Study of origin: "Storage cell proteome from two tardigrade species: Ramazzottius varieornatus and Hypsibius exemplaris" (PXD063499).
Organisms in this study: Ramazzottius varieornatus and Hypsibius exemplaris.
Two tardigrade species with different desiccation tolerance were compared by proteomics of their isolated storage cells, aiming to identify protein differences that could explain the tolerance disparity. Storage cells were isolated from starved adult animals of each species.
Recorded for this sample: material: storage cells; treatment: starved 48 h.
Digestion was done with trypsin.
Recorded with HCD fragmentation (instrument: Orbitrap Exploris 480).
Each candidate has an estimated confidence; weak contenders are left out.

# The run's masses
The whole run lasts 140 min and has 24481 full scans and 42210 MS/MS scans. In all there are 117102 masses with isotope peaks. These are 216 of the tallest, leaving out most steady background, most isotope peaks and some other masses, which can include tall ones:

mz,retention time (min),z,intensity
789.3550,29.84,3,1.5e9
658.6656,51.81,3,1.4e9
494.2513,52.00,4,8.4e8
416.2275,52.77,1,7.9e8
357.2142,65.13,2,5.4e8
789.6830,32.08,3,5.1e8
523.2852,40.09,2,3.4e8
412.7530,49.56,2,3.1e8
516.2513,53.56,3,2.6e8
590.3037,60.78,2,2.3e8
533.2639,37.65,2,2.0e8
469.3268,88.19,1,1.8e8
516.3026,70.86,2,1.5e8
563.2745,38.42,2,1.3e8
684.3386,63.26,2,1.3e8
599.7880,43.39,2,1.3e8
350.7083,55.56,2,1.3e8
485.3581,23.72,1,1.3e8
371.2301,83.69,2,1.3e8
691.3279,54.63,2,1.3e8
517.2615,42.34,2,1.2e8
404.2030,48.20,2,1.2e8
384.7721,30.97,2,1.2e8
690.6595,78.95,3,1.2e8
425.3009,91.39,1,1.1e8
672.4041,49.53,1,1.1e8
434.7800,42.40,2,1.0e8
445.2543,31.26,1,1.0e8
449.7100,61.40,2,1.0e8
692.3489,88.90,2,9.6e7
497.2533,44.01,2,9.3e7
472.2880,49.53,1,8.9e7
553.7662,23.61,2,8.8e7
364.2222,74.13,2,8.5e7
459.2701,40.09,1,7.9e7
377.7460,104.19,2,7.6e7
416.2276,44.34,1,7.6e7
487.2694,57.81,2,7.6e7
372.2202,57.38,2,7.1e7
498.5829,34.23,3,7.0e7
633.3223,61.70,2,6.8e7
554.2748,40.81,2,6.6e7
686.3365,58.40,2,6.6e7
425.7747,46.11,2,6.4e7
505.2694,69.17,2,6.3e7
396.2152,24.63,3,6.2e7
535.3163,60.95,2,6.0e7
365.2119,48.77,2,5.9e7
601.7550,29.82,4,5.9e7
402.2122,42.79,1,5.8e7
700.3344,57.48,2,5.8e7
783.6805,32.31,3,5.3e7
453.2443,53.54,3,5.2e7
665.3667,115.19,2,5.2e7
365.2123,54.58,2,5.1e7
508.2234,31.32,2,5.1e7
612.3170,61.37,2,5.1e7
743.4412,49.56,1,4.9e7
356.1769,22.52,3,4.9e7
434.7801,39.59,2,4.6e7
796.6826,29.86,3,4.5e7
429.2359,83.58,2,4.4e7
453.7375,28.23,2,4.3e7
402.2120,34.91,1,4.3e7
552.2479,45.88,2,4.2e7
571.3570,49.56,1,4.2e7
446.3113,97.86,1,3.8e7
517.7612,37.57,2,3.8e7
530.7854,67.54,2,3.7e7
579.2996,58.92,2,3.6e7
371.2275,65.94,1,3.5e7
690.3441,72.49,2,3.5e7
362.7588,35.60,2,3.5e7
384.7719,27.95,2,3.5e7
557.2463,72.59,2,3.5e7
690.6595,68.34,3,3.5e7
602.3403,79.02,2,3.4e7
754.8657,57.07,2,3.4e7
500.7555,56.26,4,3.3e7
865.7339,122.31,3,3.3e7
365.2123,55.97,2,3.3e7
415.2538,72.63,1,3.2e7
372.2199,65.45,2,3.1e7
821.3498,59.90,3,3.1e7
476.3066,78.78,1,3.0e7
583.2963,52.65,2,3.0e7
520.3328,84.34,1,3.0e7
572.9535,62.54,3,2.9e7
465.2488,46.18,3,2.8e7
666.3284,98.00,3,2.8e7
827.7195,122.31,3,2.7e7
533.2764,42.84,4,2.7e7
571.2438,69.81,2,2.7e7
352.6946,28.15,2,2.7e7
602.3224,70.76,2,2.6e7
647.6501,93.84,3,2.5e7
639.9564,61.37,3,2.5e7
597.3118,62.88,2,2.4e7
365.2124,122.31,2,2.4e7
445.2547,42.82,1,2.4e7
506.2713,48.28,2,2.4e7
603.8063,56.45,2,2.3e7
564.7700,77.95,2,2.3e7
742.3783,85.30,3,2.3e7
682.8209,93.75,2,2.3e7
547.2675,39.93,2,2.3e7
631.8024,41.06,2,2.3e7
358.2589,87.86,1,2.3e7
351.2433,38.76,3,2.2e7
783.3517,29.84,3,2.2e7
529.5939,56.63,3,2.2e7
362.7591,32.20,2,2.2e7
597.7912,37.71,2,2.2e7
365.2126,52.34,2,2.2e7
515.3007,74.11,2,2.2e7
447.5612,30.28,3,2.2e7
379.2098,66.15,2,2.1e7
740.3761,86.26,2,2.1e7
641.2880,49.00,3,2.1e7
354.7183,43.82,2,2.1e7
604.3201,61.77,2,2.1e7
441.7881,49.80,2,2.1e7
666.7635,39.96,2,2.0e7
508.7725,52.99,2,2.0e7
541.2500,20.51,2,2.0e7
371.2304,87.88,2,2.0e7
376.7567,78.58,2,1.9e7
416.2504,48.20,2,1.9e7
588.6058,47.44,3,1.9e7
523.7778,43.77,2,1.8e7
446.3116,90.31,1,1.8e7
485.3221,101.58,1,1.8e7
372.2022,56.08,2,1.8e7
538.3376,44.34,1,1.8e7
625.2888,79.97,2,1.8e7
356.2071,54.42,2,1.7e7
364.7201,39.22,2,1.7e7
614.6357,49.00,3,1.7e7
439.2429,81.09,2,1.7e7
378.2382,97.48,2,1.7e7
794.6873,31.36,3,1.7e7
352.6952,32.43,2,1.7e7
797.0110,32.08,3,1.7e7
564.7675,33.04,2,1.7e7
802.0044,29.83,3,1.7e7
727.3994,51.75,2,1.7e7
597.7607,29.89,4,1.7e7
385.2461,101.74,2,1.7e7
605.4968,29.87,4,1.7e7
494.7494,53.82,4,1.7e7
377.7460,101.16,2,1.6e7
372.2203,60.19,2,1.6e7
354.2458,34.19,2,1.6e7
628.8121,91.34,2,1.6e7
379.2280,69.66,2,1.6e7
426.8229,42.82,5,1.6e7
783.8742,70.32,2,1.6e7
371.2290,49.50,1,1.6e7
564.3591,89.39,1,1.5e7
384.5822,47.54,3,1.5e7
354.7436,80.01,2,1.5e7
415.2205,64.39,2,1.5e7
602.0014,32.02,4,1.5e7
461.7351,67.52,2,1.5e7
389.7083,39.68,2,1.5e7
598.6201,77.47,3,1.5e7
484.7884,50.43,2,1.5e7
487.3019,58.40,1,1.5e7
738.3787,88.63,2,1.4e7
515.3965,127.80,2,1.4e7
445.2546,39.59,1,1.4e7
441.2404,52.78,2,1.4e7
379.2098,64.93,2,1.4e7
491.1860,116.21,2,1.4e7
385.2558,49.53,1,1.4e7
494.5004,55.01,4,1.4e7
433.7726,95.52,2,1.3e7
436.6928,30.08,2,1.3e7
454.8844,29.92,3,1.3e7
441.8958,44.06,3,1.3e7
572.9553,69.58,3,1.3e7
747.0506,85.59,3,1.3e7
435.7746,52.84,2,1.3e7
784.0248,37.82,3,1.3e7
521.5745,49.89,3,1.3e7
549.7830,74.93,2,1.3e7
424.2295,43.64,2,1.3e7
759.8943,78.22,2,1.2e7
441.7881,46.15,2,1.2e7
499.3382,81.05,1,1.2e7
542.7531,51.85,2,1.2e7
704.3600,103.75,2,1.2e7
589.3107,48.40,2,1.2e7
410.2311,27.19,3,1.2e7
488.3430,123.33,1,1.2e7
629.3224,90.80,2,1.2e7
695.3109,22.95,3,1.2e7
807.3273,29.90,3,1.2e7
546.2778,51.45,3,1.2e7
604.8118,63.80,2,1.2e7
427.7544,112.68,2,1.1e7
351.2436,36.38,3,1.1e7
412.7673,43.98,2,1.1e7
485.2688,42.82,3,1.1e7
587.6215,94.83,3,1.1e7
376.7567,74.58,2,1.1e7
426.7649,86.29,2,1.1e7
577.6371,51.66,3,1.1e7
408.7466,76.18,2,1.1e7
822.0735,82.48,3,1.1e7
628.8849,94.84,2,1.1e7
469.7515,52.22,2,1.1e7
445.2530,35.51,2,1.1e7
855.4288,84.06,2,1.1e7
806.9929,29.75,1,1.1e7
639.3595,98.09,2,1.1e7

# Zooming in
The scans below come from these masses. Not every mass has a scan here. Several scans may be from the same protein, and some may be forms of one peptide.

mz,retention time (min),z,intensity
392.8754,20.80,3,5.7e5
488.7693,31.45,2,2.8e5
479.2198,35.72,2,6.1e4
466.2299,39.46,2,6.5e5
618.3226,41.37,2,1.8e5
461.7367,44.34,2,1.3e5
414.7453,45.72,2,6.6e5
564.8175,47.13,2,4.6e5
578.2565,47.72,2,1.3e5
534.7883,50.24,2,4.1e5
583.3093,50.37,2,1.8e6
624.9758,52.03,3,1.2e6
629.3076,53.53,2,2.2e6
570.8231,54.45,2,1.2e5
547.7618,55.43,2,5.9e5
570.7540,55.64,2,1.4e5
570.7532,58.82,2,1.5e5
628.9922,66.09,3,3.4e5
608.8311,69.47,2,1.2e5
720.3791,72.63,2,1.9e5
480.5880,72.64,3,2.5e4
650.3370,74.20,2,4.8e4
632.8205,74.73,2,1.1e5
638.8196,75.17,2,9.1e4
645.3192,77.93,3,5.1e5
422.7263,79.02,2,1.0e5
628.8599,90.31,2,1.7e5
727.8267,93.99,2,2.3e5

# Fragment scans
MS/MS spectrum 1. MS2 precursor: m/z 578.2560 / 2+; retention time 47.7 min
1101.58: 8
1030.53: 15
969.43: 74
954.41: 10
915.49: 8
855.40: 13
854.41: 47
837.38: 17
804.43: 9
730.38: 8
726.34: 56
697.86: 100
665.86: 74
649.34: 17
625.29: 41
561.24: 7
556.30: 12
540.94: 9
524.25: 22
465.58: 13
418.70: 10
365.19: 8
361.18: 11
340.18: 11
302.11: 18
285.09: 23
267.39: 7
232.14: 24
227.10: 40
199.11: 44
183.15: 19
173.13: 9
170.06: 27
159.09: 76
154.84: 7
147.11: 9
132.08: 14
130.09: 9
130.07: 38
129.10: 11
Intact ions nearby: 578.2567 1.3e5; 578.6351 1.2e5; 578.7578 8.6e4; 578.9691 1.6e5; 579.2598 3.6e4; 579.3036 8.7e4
Proposed peptides: {"WDQTTYEGR": "99%"}
Source protein: Sidoreflexin (BV898_17937, A0A9X6RNB1)
Peak annotations: 159.09 [W immonium]; 232.14 [y2]; 302.11 [b2]; 361.18 [y3]; 418.70 [y7-H2O(2+)]; 524.25 [y4]; 625.29 [y5]; 726.34 [y6]; 837.38 [y7-NH3]; 854.41 [y7]; 969.43 [y8]

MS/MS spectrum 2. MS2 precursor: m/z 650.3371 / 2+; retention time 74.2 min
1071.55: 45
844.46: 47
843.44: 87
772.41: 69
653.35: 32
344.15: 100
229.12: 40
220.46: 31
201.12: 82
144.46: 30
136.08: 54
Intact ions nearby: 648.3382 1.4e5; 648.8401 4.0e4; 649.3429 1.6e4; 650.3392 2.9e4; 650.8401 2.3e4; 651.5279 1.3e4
Proposed peptides: {"DLDLAQNLQNR": "90%"}
Source protein: Mitochondrial import receptor subunit TOM70 (BV898_16721, A0A9X6RLD8)
Peak annotations: 201.12 [a2]; 229.12 [b2]; 344.15 [b3]; 772.41 [y6]; 843.44 [y7]; 1071.55 [y9]

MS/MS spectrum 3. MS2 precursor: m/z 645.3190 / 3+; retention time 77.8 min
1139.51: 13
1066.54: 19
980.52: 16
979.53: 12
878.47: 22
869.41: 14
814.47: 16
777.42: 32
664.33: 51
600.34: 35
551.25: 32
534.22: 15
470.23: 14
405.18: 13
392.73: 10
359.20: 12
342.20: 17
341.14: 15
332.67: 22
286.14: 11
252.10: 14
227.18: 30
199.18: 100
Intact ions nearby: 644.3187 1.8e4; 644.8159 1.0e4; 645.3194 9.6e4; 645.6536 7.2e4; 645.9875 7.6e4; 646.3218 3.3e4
Proposed peptides: {"LLDGPDQESTTLLQEM[+15.9949]K": "99%"}
Source protein: Uncharacterized protein (BV898_01512, A0A1W0XAM0)
Peak annotations: 199.18 [a2]; 227.18 [b2]; 286.14 [int. LDG]; 332.67 [y5(2+)]; 342.20 [b3]; 405.18 [y3-H2O]; 534.22 [y4-NH3]; 551.25 [y4]; 600.34 [y5-CH4SO]; 664.33 [y5]; 777.42 [y6]; 878.47 [y7]; 979.53 [y8]; 1066.54 [y9]; 1139.51 [b11-H2O]

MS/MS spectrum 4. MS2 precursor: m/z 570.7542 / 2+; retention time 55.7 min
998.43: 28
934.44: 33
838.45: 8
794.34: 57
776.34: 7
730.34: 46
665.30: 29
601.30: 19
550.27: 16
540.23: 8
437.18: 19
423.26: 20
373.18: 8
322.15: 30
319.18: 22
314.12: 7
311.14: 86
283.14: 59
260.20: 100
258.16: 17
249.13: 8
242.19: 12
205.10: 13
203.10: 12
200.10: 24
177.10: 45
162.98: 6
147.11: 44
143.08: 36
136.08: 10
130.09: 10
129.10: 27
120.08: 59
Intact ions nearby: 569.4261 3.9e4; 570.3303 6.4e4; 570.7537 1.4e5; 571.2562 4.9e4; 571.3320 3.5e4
Proposed peptides: {"AAGFEDIDM[+15.9949]R": "99%"}
Source protein: Nicotinamide N-methyltransferase (BV898_14991, A0A9X6N9Q7)
Peak annotations: 120.08 [F immonium]; 143.08 [b2]; 200.10 [b3]; 258.16 [y2-CH4SO]; 322.15 [y2]; 373.18 [y3-CH4SO]; 437.18 [y3]; 550.27 [y4]; 601.30 [y5-CH4SO]; 665.30 [y5]; 730.34 [y6-CH4SO]; 776.34 [y6-H2O]; 794.34 [y6]; 998.43 [y8]

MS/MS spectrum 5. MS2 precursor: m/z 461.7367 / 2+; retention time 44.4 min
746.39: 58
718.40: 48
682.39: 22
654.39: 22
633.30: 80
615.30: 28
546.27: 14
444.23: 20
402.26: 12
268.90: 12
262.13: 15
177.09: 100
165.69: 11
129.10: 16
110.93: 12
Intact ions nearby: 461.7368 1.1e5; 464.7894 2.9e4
Proposed peptides: {"M[+15.9949]REISISA": "90%"}
Source protein: Nicotinamide N-methyltransferase (BV898_14991, A0A9X6N9Q7)
Peak annotations: 177.09 [y2]; 546.27 [b4]; 615.30 [b5-H2O]; 633.30 [b5]; 682.39 [b6-CH4SO]; 746.39 [b6]

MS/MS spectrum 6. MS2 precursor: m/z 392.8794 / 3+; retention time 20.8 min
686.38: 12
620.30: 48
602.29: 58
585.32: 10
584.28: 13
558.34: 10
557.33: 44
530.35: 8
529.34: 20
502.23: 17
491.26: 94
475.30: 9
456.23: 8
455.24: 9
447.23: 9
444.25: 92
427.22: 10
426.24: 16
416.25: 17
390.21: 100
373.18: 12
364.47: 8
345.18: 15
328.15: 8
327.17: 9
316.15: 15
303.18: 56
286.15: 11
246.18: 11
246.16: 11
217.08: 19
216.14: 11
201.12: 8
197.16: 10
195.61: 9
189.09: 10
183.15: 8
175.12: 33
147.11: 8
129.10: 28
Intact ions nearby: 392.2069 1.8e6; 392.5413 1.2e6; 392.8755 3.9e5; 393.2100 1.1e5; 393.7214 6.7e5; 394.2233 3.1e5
Proposed peptides: {"KSEVIETSGAR": "99%"}
Source protein: Ig-like domain-containing protein (BV898_04183, A0A1W0X3V1)
Peak annotations: 175.12 [y1]; 189.09 [int. TS]; 195.61 [y4(2+)]; 216.14 [b2]; 217.08 [int. SE]; 246.16 [y2]; 286.15 [y3-NH3]; 303.18 [y3]; 316.15 [int. SEV]; 327.17 [b3-H2O]; 328.15 [b3-NH3]; 345.18 [b3]; 373.18 [y4-NH3]; 390.21 [y4]; 416.25 [a4]; 426.24 [b4-H2O]; 427.22 [b4-NH3]; 444.25 [b4]; 491.26 [y5]; 529.34 [a5]; 557.33 [b5]; 602.29 [y6-H2O]; 620.30 [y6]; 686.38 [b6]

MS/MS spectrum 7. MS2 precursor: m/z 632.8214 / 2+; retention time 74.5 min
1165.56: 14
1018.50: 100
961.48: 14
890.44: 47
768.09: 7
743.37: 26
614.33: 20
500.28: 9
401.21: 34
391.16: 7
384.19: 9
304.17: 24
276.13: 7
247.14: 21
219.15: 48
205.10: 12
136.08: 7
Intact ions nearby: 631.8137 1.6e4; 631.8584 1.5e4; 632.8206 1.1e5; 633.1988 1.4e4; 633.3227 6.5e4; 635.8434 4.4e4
Proposed peptides: {"VFGAFENVPER": "99%"}
Source protein: Uncharacterized protein (BV898_01512, A0A1W0XAM0)
Peak annotations: 205.10 [int. FG]; 219.15 [a2]; 247.14 [b2]; 276.13 [int. FGA]; 304.17 [b3]; 384.19 [y3-NH3]; 391.16 [int. FEN]; 401.21 [y3]; 500.28 [y4]; 614.33 [y5]; 743.37 [y6]; 890.44 [y7]; 961.48 [b9]; 1018.50 [y9]; 1165.56 [y10]

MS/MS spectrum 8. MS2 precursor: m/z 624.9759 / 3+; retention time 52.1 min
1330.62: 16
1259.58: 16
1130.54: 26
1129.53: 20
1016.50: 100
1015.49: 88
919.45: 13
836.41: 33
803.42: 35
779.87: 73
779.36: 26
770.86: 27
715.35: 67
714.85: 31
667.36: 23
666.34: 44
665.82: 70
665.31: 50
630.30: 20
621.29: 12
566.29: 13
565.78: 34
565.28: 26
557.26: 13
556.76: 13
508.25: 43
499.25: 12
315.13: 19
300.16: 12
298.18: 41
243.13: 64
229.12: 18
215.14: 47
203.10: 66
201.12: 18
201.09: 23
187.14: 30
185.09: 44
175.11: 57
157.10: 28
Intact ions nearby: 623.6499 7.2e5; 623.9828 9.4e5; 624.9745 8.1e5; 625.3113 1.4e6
Proposed peptides: {"TTIEVAENPDHTYVQR": "90%"}
Source protein: Uncharacterized protein (BV898_01512, A0A1W0XAM0)
Peak annotations: 175.11 [a2]; 185.09 [b2-H2O]; 187.14 [int. TI-CO]; 201.09 [int. AE]; 201.12 [int. EV-CO]; 203.10 [b2]; 215.14 [int. TI]; 229.12 [int. EV]; 243.13 [int. IE]; 298.18 [b3-H2O]; 300.16 [int. EVA]; 315.13 [int. AEN]; 499.25 [y8-H2O(2+)]; 508.25 [y8(2+)]; 556.76 [y9-NH3(2+)]; 557.26 [y9-NH3(2+) M+1]; 565.28 [y9(2+)]; 665.31 [y11(2+)]; 665.82 [y11(2+) M+1]; 714.85 [y12(2+)]; 770.86 [y13-NH3(2+)]; 779.36 [y13(2+)]; 803.42 [y6]; 1015.49 [y8]; 1016.50 [y8 M+1]; 1129.53 [y9]; 1130.54 [y9 M+1]

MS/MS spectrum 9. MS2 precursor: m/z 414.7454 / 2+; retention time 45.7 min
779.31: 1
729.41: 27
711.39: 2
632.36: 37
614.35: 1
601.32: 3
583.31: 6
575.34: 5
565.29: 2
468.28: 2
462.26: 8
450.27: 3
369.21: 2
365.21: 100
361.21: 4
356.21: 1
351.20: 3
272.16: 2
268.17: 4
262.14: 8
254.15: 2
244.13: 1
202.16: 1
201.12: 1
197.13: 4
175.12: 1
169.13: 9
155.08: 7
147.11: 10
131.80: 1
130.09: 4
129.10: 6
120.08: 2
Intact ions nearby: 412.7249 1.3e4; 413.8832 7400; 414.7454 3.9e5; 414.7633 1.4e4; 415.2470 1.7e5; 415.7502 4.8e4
Proposed peptides: {"VPGLTVDK": "99%"}
Source protein: Sidoreflexin (BV898_17937, A0A9X6RNB1)
Peak annotations: 129.10 [y1-H2O]; 130.09 [y1-NH3]; 147.11 [y1]; 155.08 [int. PG]; 169.13 [a2]; 197.13 [b2]; 201.12 [int. TV]; 244.13 [y2-H2O]; 254.15 [b3]; 262.14 [y2]; 268.17 [int. PGL]; 272.16 [int. GLT]; 356.21 [y7-H2O(2+)]; 361.21 [y3]; 365.21 [y7(2+)]; 369.21 [int. PGLT]; 450.27 [b5-H2O]; 462.26 [y4]; 468.28 [b5]; 575.34 [y5]; 583.31 [int. PGLTVD]; 614.35 [y6-H2O]; 632.36 [y6]; 729.41 [y7]

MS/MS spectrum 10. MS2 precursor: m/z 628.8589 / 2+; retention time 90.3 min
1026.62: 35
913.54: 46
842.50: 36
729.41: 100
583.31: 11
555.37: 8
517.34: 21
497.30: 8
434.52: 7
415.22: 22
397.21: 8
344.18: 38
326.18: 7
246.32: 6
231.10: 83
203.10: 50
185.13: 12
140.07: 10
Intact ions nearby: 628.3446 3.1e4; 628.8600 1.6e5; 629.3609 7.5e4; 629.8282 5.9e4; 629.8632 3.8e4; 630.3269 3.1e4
Proposed peptides: {"TELALPDGSLLK": "90%"}
Source protein: Uncharacterized protein (BV898_01512, A0A1W0XAM0)
Peak annotations: 185.13 [int. LA]; 203.10 [a2]; 231.10 [b2]; 344.18 [b3]; 397.21 [b4-H2O]; 415.22 [b4]; 517.34 [y5]; 583.31 [int. PDGSLL]; 729.41 [y7]; 842.50 [y8]; 913.54 [y9]; 1026.62 [y10]

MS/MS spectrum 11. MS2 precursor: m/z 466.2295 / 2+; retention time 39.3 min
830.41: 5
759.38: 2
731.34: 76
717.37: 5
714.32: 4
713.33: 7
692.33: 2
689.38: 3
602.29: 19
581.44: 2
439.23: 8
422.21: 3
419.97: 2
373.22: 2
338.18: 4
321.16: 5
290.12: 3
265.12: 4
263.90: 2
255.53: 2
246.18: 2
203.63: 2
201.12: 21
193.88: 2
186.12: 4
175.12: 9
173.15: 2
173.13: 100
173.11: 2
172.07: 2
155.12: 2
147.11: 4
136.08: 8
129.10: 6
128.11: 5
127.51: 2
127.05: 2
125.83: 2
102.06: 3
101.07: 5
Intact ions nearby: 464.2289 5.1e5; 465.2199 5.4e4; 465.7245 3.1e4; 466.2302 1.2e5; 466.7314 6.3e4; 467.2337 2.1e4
Proposed peptides: {"TVEYTYR": "99%"}
Source protein: Uncharacterized protein (BV898_01512, A0A1W0XAM0)
Peak annotations: 102.06 [E immonium]; 136.08 [Y immonium]; 173.13 [a2]; 175.12 [y1]; 201.12 [b2]; 265.12 [int. YT]; 321.16 [y2-NH3]; 338.18 [y2]; 422.21 [y3-NH3]; 439.23 [y3]; 602.29 [y4]; 713.33 [y5-H2O]; 731.34 [y5]; 830.41 [y6]

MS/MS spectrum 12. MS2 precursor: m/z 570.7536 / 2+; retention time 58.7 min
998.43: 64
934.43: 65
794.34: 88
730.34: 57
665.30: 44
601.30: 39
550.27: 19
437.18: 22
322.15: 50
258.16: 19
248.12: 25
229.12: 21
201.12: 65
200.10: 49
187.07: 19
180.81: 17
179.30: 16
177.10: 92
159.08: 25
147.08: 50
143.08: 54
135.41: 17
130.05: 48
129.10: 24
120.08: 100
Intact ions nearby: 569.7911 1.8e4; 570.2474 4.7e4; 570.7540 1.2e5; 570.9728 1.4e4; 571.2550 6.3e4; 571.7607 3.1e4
The same precursor as scan 4, but 3 min later. Shared peaks include that scan's b2, b3, y2, y3, y4, y5, y6 and y8.
Proposed peptides: {"AAGFEDIDM[+15.9949]R": "99%"}
Source protein: Nicotinamide N-methyltransferase (BV898_14991, A0A9X6N9Q7)
Peak annotations: 120.08 [F immonium]; 143.08 [b2]; 200.10 [b3]; 201.12 [int. DI-CO]; 229.12 [int. DI]; 258.16 [y2-CH4SO]; 322.15 [y2]; 437.18 [y3]; 550.27 [y4]; 601.30 [y5-CH4SO]; 665.30 [y5]; 730.34 [y6-CH4SO]; 794.34 [y6]; 934.43 [y8-CH4SO]; 998.43 [y8]

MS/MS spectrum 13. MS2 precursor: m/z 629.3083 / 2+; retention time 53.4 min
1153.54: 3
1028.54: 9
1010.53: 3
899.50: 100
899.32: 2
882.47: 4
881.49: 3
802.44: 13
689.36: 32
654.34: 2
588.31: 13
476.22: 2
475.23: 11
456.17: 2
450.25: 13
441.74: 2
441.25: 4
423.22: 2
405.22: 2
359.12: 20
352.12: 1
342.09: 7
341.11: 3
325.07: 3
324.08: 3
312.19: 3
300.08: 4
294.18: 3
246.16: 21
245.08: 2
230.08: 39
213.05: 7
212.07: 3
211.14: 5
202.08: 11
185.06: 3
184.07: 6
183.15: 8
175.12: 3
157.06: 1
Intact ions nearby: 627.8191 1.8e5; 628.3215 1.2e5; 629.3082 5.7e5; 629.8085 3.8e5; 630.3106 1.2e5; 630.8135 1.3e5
Proposed peptides: {"NDEPLTINDAR": "99%"}
Source protein: Ig-like domain-containing protein (BV898_04183, A0A1W0X3V1)
Peak annotations: 175.12 [y1]; 183.15 [int. PL-CO]; 202.08 [a2]; 211.14 [int. PL]; 212.07 [b2-H2O]; 213.05 [b2-NH3]; 230.08 [b2]; 245.08 [int. DE]; 246.16 [y2]; 294.18 [int. PLT-H2O]; 312.19 [int. PLT]; 341.11 [b3-H2O]; 342.09 [b3-NH3]; 359.12 [b3]; 441.74 [y8-NH3(2+)]; 450.25 [y8(2+)]; 456.17 [b4]; 475.23 [y4]; 588.31 [y5]; 654.34 [int. PLTIND]; 689.36 [y6]; 802.44 [y7]; 881.49 [y8-H2O]; 882.47 [y8-NH3]; 899.50 [y8]; 1010.53 [y9-H2O]; 1028.54 [y9]

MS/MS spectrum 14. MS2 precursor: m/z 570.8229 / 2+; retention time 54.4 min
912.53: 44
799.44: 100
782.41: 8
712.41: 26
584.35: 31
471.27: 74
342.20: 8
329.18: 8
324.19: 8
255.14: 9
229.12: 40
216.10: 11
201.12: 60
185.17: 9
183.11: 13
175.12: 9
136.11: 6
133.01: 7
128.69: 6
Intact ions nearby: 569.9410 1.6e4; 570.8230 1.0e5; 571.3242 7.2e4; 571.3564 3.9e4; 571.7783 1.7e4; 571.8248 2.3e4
Proposed peptides: {"EVISQLPQAR": "99%"}
Source protein: Enoyl-[acyl-carrier-protein] reductase, mitochondrial (BV898_14605, A0A9X6NIR7)
Peak annotations: 175.12 [y1]; 201.12 [a2]; 216.10 [int. SQ]; 229.12 [b2]; 324.19 [b3-H2O]; 329.18 [int. ISQ]; 342.20 [b3]; 471.27 [y4]; 584.35 [y5]; 712.41 [y6]; 782.41 [y7-NH3]; 799.44 [y7]; 912.53 [y8]

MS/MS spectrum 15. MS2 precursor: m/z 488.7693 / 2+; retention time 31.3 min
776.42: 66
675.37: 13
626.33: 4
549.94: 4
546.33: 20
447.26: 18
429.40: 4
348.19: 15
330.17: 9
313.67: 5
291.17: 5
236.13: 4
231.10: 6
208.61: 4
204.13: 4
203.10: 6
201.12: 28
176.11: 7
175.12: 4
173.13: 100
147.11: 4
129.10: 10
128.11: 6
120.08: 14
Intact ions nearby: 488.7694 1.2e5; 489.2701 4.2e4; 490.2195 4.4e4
Proposed peptides: {"TVTEVVGSGK": "99%"}
Source protein: Uncharacterized protein (BV898_01512, A0A1W0XAM0)
Peak annotations: 129.10 [y1-H2O]; 147.11 [y1]; 173.13 [a2]; 201.12 [b2]; 203.10 [int. TE-CO]; 204.13 [y2]; 231.10 [int. TE]; 291.17 [y3]; 330.17 [int. VTE]; 348.19 [y4]; 447.26 [y5]; 546.33 [y6]; 675.37 [y7]; 776.42 [y8]

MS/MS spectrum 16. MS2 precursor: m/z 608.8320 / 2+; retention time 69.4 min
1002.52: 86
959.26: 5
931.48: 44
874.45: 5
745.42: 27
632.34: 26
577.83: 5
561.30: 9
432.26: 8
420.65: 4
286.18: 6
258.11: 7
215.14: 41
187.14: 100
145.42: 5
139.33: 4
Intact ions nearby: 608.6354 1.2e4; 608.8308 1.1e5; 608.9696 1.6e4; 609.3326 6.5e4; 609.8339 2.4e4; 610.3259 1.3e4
Proposed peptides: {"TLAGELAETGVR": "99%"}
Source protein: Dehydrogenase/reductase SDR family member 4 (BV898_14610, A0A9X6NAI4)
Peak annotations: 187.14 [a2]; 215.14 [b2]; 258.11 [int. AGE]; 286.18 [b3]; 432.26 [y4]; 561.30 [y5]; 632.34 [y6]; 745.42 [y7]; 931.48 [y9]; 1002.52 [y10]

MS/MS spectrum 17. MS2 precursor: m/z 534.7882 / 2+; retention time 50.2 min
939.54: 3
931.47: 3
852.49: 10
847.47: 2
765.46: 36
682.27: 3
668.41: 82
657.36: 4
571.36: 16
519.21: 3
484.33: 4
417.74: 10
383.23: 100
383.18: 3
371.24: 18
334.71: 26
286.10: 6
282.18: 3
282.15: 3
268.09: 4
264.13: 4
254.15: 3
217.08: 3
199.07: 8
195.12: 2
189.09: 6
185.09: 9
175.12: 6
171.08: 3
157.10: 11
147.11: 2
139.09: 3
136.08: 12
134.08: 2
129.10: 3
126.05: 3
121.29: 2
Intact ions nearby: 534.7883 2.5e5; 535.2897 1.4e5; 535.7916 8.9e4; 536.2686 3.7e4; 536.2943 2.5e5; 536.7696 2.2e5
Proposed peptides: {"ESSPPSLPVR": "99%"}
Source protein: Uncharacterized protein (BV898_01512, A0A1W0XAM0)
Peak annotations: 157.10 [int. SP-CO]; 175.12 [y1]; 185.09 [int. SP]; 189.09 [a2]; 195.12 [int. PP]; 199.07 [b2-H2O]; 217.08 [b2]; 264.13 [int. SPP-H2O]; 282.15 [int. SPP]; 286.10 [b3-H2O]; 334.71 [y6(2+)]; 371.24 [y3]; 383.23 [y7(2+)]; 417.74 [y8-H2O(2+)]; 484.33 [y4]; 571.36 [y5]; 668.41 [y6]; 765.46 [y7]; 852.49 [y8]

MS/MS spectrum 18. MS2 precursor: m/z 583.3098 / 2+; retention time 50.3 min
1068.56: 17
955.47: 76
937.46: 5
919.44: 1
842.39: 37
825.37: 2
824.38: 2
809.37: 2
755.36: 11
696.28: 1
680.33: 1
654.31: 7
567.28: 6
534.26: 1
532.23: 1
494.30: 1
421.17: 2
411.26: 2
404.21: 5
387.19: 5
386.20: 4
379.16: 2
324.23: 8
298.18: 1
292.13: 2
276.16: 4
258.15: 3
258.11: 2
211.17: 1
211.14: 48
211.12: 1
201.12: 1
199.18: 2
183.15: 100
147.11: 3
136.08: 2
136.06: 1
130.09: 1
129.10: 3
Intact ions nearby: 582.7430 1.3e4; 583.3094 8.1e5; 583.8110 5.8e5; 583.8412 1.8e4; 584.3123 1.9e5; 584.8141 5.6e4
Proposed peptides: {"PILSTSYQEK": "99%"}
Source protein: Uncharacterized protein (BV898_01512, A0A1W0XAM0)
Peak annotations: 129.10 [y1-H2O]; 130.09 [y1-NH3]; 136.08 [Y immonium]; 147.11 [y1]; 183.15 [a2]; 201.12 [int. LS]; 211.14 [b2]; 258.11 [int. QE]; 258.15 [y2-H2O]; 276.16 [y2]; 292.13 [int. YQ]; 324.23 [b3]; 379.16 [int. SYQ]; 386.20 [y3-H2O]; 387.19 [y3-NH3]; 404.21 [y3]; 411.26 [b4]; 421.17 [int. YQE]; 494.30 [b5-H2O]; 567.28 [y4]; 654.31 [y5]; 755.36 [y6]; 824.38 [y7-H2O]; 825.37 [y7-NH3]; 842.39 [y7]; 937.46 [y8-H2O]; 955.47 [y8]; 1068.56 [y9]

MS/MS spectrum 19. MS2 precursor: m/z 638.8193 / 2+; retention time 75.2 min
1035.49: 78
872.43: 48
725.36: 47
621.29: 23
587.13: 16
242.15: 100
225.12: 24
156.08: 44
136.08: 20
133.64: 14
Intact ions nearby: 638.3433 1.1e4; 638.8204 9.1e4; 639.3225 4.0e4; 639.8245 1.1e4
Proposed peptides: {"LQYFAQELQH": "90%"}
Source protein: Low-specificity L-threonine aldolase 2 (BV898_00112, A0A1W0XEX0)
Peak annotations: 136.08 [Y immonium]; 156.08 [y1]; 225.12 [b2-NH3]; 242.15 [b2]; 725.36 [y6]; 872.43 [y7]; 1035.49 [y8]

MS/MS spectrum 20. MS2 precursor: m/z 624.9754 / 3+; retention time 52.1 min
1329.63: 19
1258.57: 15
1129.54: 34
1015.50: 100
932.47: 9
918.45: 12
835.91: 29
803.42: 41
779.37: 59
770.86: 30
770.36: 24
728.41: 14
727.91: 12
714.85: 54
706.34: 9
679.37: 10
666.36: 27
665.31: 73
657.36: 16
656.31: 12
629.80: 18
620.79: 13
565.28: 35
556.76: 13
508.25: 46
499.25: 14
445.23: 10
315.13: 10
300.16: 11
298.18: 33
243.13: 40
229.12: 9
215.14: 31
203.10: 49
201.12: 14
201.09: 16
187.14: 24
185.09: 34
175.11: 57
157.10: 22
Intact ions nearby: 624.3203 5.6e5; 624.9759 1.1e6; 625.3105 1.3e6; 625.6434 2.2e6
The same precursor as scan 8 and at about the same time. Shared peaks include scan 8's y6, y8, y8(2+), y9, y9(2+), y11(2+), y12(2+) and y13(2+).
Proposed peptides: {"TTIEVAENPDHTYVQR": "99%"}
Source protein: Uncharacterized protein (BV898_01512, A0A1W0XAM0)
Peak annotations: 175.11 [a2]; 185.09 [b2-H2O]; 187.14 [int. TI-CO]; 201.09 [int. AE]; 201.12 [int. EV-CO]; 203.10 [b2]; 215.14 [int. TI]; 229.12 [int. EV]; 243.13 [int. IE]; 298.18 [b3-H2O]; 300.16 [int. EVA]; 315.13 [int. AEN]; 445.23 [b4]; 499.25 [y8-H2O(2+)]; 508.25 [y8(2+)]; 556.76 [y9-NH3(2+)]; 565.28 [y9(2+)]; 620.79 [y10-H2O(2+)]; 629.80 [y10(2+)]; 656.31 [y11-H2O(2+)]; 665.31 [y11(2+)]; 666.36 [y5]; 706.34 [y12-NH3(2+)]; 714.85 [y12(2+)]; 770.36 [y13-H2O(2+)]; 770.86 [y13-NH3(2+)]; 779.37 [y13(2+)]; 803.42 [y6]; 835.91 [y14(2+)]; 918.45 [y7]; 1015.50 [y8]; 1129.54 [y9]; 1258.57 [y10]; 1329.63 [y11]

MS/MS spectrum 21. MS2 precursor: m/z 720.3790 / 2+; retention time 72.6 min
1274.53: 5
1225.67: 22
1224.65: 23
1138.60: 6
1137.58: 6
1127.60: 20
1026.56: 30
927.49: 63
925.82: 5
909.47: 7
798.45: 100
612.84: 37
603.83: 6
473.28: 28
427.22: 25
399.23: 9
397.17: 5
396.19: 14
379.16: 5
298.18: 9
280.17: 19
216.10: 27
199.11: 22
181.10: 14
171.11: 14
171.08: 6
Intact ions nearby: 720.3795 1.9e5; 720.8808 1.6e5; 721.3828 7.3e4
Proposed peptides: {"TNPTVEPLDGALGR": "90%"}
Source protein: Sidoreflexin (BV898_17937, A0A9X6RNB1)
Peak annotations: 171.11 [int. LG]; 181.10 [int. PT-H2O]; 199.11 [int. PT]; 216.10 [b2]; 280.17 [int. PTV-H2O]; 298.18 [int. PTV]; 396.19 [b4-H2O]; 397.17 [b4-NH3]; 427.22 [int. PTVE]; 473.28 [y5]; 603.83 [y12-H2O(2+)]; 612.84 [y12(2+)]; 798.45 [y8]; 909.47 [y9-H2O]; 927.49 [y9]; 1026.56 [y10]; 1127.60 [y11]; 1224.65 [y12]

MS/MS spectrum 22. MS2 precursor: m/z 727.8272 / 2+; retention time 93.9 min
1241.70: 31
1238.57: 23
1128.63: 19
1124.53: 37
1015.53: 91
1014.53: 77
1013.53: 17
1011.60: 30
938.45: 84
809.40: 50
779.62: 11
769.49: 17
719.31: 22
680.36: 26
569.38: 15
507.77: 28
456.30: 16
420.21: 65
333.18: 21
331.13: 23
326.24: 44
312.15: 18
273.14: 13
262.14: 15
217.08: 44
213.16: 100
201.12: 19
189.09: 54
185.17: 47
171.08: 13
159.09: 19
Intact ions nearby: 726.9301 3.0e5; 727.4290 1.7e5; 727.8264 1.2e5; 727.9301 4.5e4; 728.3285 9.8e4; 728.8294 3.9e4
Proposed peptides: {"SENWEEFISADK": "99%"}
Source protein: Uncharacterized protein (BV898_01512, A0A1W0XAM0)
Peak annotations: 159.09 [W immonium]; 189.09 [a2]; 201.12 [int. IS]; 217.08 [b2]; 262.14 [y2]; 331.13 [b3]; 333.18 [y3]; 420.21 [y4]; 680.36 [y6]; 719.31 [parent-NH3(2+)]; 809.40 [y7]; 938.45 [y8]; 1124.53 [y9]; 1238.57 [y10]

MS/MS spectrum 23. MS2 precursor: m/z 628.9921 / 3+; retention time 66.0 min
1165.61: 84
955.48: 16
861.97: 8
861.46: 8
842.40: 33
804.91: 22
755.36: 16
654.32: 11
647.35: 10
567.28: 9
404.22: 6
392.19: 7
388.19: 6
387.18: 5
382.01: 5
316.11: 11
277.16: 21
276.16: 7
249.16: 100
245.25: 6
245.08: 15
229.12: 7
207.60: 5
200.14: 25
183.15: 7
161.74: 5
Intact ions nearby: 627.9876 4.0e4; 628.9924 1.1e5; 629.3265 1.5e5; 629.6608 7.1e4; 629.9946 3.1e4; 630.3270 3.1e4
Against scan 18, the neutral mass is about 719.35 Da heavier. Shared peaks include that scan's y2, y3, y4, y5, y6, y7 and y8.
Proposed peptides: {"YLDEAKPILSTSYQEK": "99%"}
Source protein: Uncharacterized protein (BV898_01512, A0A1W0XAM0)
Peak annotations: 200.14 [int. AK]; 245.08 [int. DE]; 249.16 [a2]; 276.16 [y2]; 277.16 [b2]; 316.11 [int. DEA]; 387.18 [y3-NH3]; 392.19 [b3]; 404.22 [y3]; 567.28 [y4]; 647.35 [y11(2+)]; 654.32 [y5]; 755.36 [y6]; 804.91 [y14(2+)]; 842.40 [y7]; 861.46 [y15(2+)]; 955.48 [y8]; 1165.61 [y10]

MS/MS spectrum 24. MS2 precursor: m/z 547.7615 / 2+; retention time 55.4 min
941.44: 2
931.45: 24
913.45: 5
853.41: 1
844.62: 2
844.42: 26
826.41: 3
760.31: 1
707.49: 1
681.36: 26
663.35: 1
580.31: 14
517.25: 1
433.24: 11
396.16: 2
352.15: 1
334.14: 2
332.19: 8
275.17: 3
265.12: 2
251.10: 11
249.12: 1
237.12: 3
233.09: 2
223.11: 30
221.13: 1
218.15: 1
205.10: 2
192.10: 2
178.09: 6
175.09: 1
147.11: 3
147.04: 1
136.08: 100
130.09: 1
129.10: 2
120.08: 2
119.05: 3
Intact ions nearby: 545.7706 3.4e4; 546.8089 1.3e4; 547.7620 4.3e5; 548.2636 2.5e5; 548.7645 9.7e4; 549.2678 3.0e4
Proposed peptides: {"YSYTFTGGAK": "99%"}
Source protein: Uncharacterized protein (BV898_01512, A0A1W0XAM0)
Peak annotations: 120.08 [F immonium]; 129.10 [y1-H2O]; 130.09 [y1-NH3]; 136.08 [Y immonium]; 147.11 [y1]; 218.15 [y2]; 221.13 [int. TF-CO]; 223.11 [a2]; 233.09 [b2-H2O]; 237.12 [int. YT-CO]; 249.12 [int. TF]; 251.10 [b2]; 265.12 [int. YT]; 275.17 [y3]; 332.19 [y4]; 396.16 [b3-H2O]; 433.24 [y5]; 580.31 [y6]; 663.35 [y7-H2O]; 681.36 [y7]; 826.41 [y8-H2O]; 844.42 [y8]; 913.45 [y9-H2O]; 931.45 [y9]

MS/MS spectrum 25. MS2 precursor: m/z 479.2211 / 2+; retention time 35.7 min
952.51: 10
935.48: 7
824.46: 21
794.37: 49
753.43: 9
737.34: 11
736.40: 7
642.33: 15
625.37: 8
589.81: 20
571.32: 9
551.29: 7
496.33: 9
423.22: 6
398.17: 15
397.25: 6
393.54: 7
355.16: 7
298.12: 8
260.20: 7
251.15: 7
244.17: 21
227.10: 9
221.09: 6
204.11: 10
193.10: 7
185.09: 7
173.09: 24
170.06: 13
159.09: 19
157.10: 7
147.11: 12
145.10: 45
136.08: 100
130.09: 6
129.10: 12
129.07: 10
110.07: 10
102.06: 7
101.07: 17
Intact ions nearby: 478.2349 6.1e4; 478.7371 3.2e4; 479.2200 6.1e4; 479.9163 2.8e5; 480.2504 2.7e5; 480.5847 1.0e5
Proposed peptides: {"YGGEQFEK": "85%"}
Source protein: Low-specificity L-threonine aldolase 2 (BV898_00112, A0A1W0XEX0)
Peak annotations: 101.07 [Q immonium]; 102.06 [E immonium]; 129.10 [y1-H2O]; 130.09 [y1-NH3]; 136.08 [Y immonium]; 147.11 [y1]; 193.10 [a2]; 221.09 [b2]; 423.22 [y3]; 551.29 [y4]; 737.34 [y6]; 794.37 [y7]
Further peaks fit a co-eluting peptide: TASPEQAQEVHLK (3+), giving 173.09 [b2]; 397.25 [y3]; 625.37 [y5]; 753.43 [y6]; 824.46 [y7]

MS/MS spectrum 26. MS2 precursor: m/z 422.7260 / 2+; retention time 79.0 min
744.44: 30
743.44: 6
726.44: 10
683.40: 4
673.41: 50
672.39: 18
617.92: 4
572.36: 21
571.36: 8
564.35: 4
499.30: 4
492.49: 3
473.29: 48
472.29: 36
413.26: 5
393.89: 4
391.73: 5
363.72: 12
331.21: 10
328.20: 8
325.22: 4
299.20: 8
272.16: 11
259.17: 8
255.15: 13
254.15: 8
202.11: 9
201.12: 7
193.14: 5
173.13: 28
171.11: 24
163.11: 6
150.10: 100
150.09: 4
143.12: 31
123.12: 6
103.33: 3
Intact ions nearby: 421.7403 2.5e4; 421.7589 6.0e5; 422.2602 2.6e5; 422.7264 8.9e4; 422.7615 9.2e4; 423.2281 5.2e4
Proposed peptides: no peptide assigned

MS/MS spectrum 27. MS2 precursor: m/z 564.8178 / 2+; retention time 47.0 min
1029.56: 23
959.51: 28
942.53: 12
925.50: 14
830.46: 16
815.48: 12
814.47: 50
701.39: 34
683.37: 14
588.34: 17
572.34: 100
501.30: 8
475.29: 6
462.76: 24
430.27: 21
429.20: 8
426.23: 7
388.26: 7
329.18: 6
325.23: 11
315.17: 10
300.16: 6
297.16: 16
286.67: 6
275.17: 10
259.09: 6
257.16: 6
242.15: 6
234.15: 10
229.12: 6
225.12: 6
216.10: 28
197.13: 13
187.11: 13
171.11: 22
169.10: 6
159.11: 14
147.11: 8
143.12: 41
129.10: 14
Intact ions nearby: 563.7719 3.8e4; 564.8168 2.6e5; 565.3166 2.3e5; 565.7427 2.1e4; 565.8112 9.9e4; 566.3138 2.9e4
Proposed peptides: {"VSQLEPSLQK": "99%"}
Source protein: Sidoreflexin (BV898_17937, A0A9X6RNB1)
Peak annotations: 129.10 [y1-H2O]; 147.11 [y1]; 159.11 [a2]; 169.10 [b2-H2O]; 187.11 [b2]; 216.10 [int. SQ]; 242.15 [int. QL]; 257.16 [y2-H2O]; 275.17 [y2]; 286.67 [y5(2+)]; 297.16 [b3-H2O]; 315.17 [b3]; 329.18 [int. SQL]; 388.26 [y3]; 426.23 [int. PSLQ]; 462.76 [y8-H2O(2+)]; 475.29 [y4]; 572.34 [y5]; 683.37 [y6-H2O]; 701.39 [y6]; 814.47 [y7]; 925.50 [y8-NH3]; 942.53 [y8]; 1029.56 [y9]

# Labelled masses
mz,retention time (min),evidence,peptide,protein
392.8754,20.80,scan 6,KSEVIETSGAR,Ig-like domain-containing protein (A0A1W0X3V1)
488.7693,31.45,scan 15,TVTEVVGSGK,Uncharacterized protein (A0A1W0XAM0)
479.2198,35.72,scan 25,YGGEQFEK,Low-specificity L-threonine aldolase 2 (A0A1W0XEX0)
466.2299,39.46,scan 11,TVEYTYR,Uncharacterized protein (A0A1W0XAM0)
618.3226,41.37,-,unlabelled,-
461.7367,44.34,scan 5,M[+15.9949]REISISA,Nicotinamide N-methyltransferase (A0A9X6N9Q7)
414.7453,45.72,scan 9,VPGLTVDK,Sidoreflexin (A0A9X6RNB1)
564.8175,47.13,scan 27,VSQLEPSLQK,Sidoreflexin (A0A9X6RNB1)
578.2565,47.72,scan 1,WDQTTYEGR,Sidoreflexin (A0A9X6RNB1)
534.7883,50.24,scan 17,ESSPPSLPVR,Uncharacterized protein (A0A1W0XAM0)
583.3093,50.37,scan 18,PILSTSYQEK,Uncharacterized protein (A0A1W0XAM0)
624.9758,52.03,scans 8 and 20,TTIEVAENPDHTYVQR,Uncharacterized protein (A0A1W0XAM0)
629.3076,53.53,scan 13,NDEPLTINDAR,Ig-like domain-containing protein (A0A1W0X3V1)
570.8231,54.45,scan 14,EVISQLPQAR,"Enoyl-[acyl-carrier-protein] reductase, mitochondrial (A0A9X6NIR7)"
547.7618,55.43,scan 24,YSYTFTGGAK,Uncharacterized protein (A0A1W0XAM0)
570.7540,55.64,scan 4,AAGFEDIDM[+15.9949]R,Nicotinamide N-methyltransferase (A0A9X6N9Q7)
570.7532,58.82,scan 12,AAGFEDIDM[+15.9949]R,Nicotinamide N-methyltransferase (A0A9X6N9Q7)
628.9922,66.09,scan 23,YLDEAKPILSTSYQEK,Uncharacterized protein (A0A1W0XAM0)
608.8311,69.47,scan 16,TLAGELAETGVR,Dehydrogenase/reductase SDR family member 4 (A0A9X6NAI4)
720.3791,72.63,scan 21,TNPTVEPLDGALGR,Sidoreflexin (A0A9X6RNB1)
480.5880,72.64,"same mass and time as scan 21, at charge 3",TNPTVEPLDGALGR,Sidoreflexin (A0A9X6RNB1)
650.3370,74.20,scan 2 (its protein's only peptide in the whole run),DLDLAQNLQNR,Mitochondrial import receptor subunit TOM70 (A0A9X6RLD8) (rests on one peptide)
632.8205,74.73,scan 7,VFGAFENVPER,Uncharacterized protein (A0A1W0XAM0)
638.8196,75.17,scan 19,LQYFAQELQH,Low-specificity L-threonine aldolase 2 (A0A1W0XEX0)
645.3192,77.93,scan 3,LLDGPDQESTTLLQEM[+15.9949]K,Uncharacterized protein (A0A1W0XAM0)
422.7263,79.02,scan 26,unlabelled,-
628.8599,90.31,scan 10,TELALPDGSLLK,Uncharacterized protein (A0A1W0XAM0)
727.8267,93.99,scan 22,SENWEEFISADK,Uncharacterized protein (A0A1W0XAM0)

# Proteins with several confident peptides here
- Scans 1, 9, 21 and 27: 4 peptides of Sidoreflexin (BV898_17937, A0A9X6RNB1). These scans cover residues 10-23, 31-39, 75-82 and 312-321 of its 337 residues.
- Scans 3, 7, 8, 10, 11, 15, 17, 18, 20, 22, 23 and 24: 11 peptides of Uncharacterized protein (BV898_01512, A0A1W0XAM0). These scans cover residues 20-40, 116-132, 183-194, 256-277, 282-291, 356-371 and 398-420 of its 464 residues.
- Scans 4, 5 and 12: 2 peptides of Nicotinamide N-methyltransferase (BV898_14991, A0A9X6N9Q7). These scans cover residues 625-634 and 678-685 of its 685 residues.
- Scans 6 and 13: 2 peptides of Ig-like domain-containing protein (BV898_04183, A0A1W0X3V1). These scans cover residues 14-24 and 42-52 of its 115 residues.
- Scans 19 and 25: 2 peptides of Low-specificity L-threonine aldolase 2 (BV898_00112, A0A1W0XEX0). These scans cover residues 35-42 and 413-422 of its 422 residues.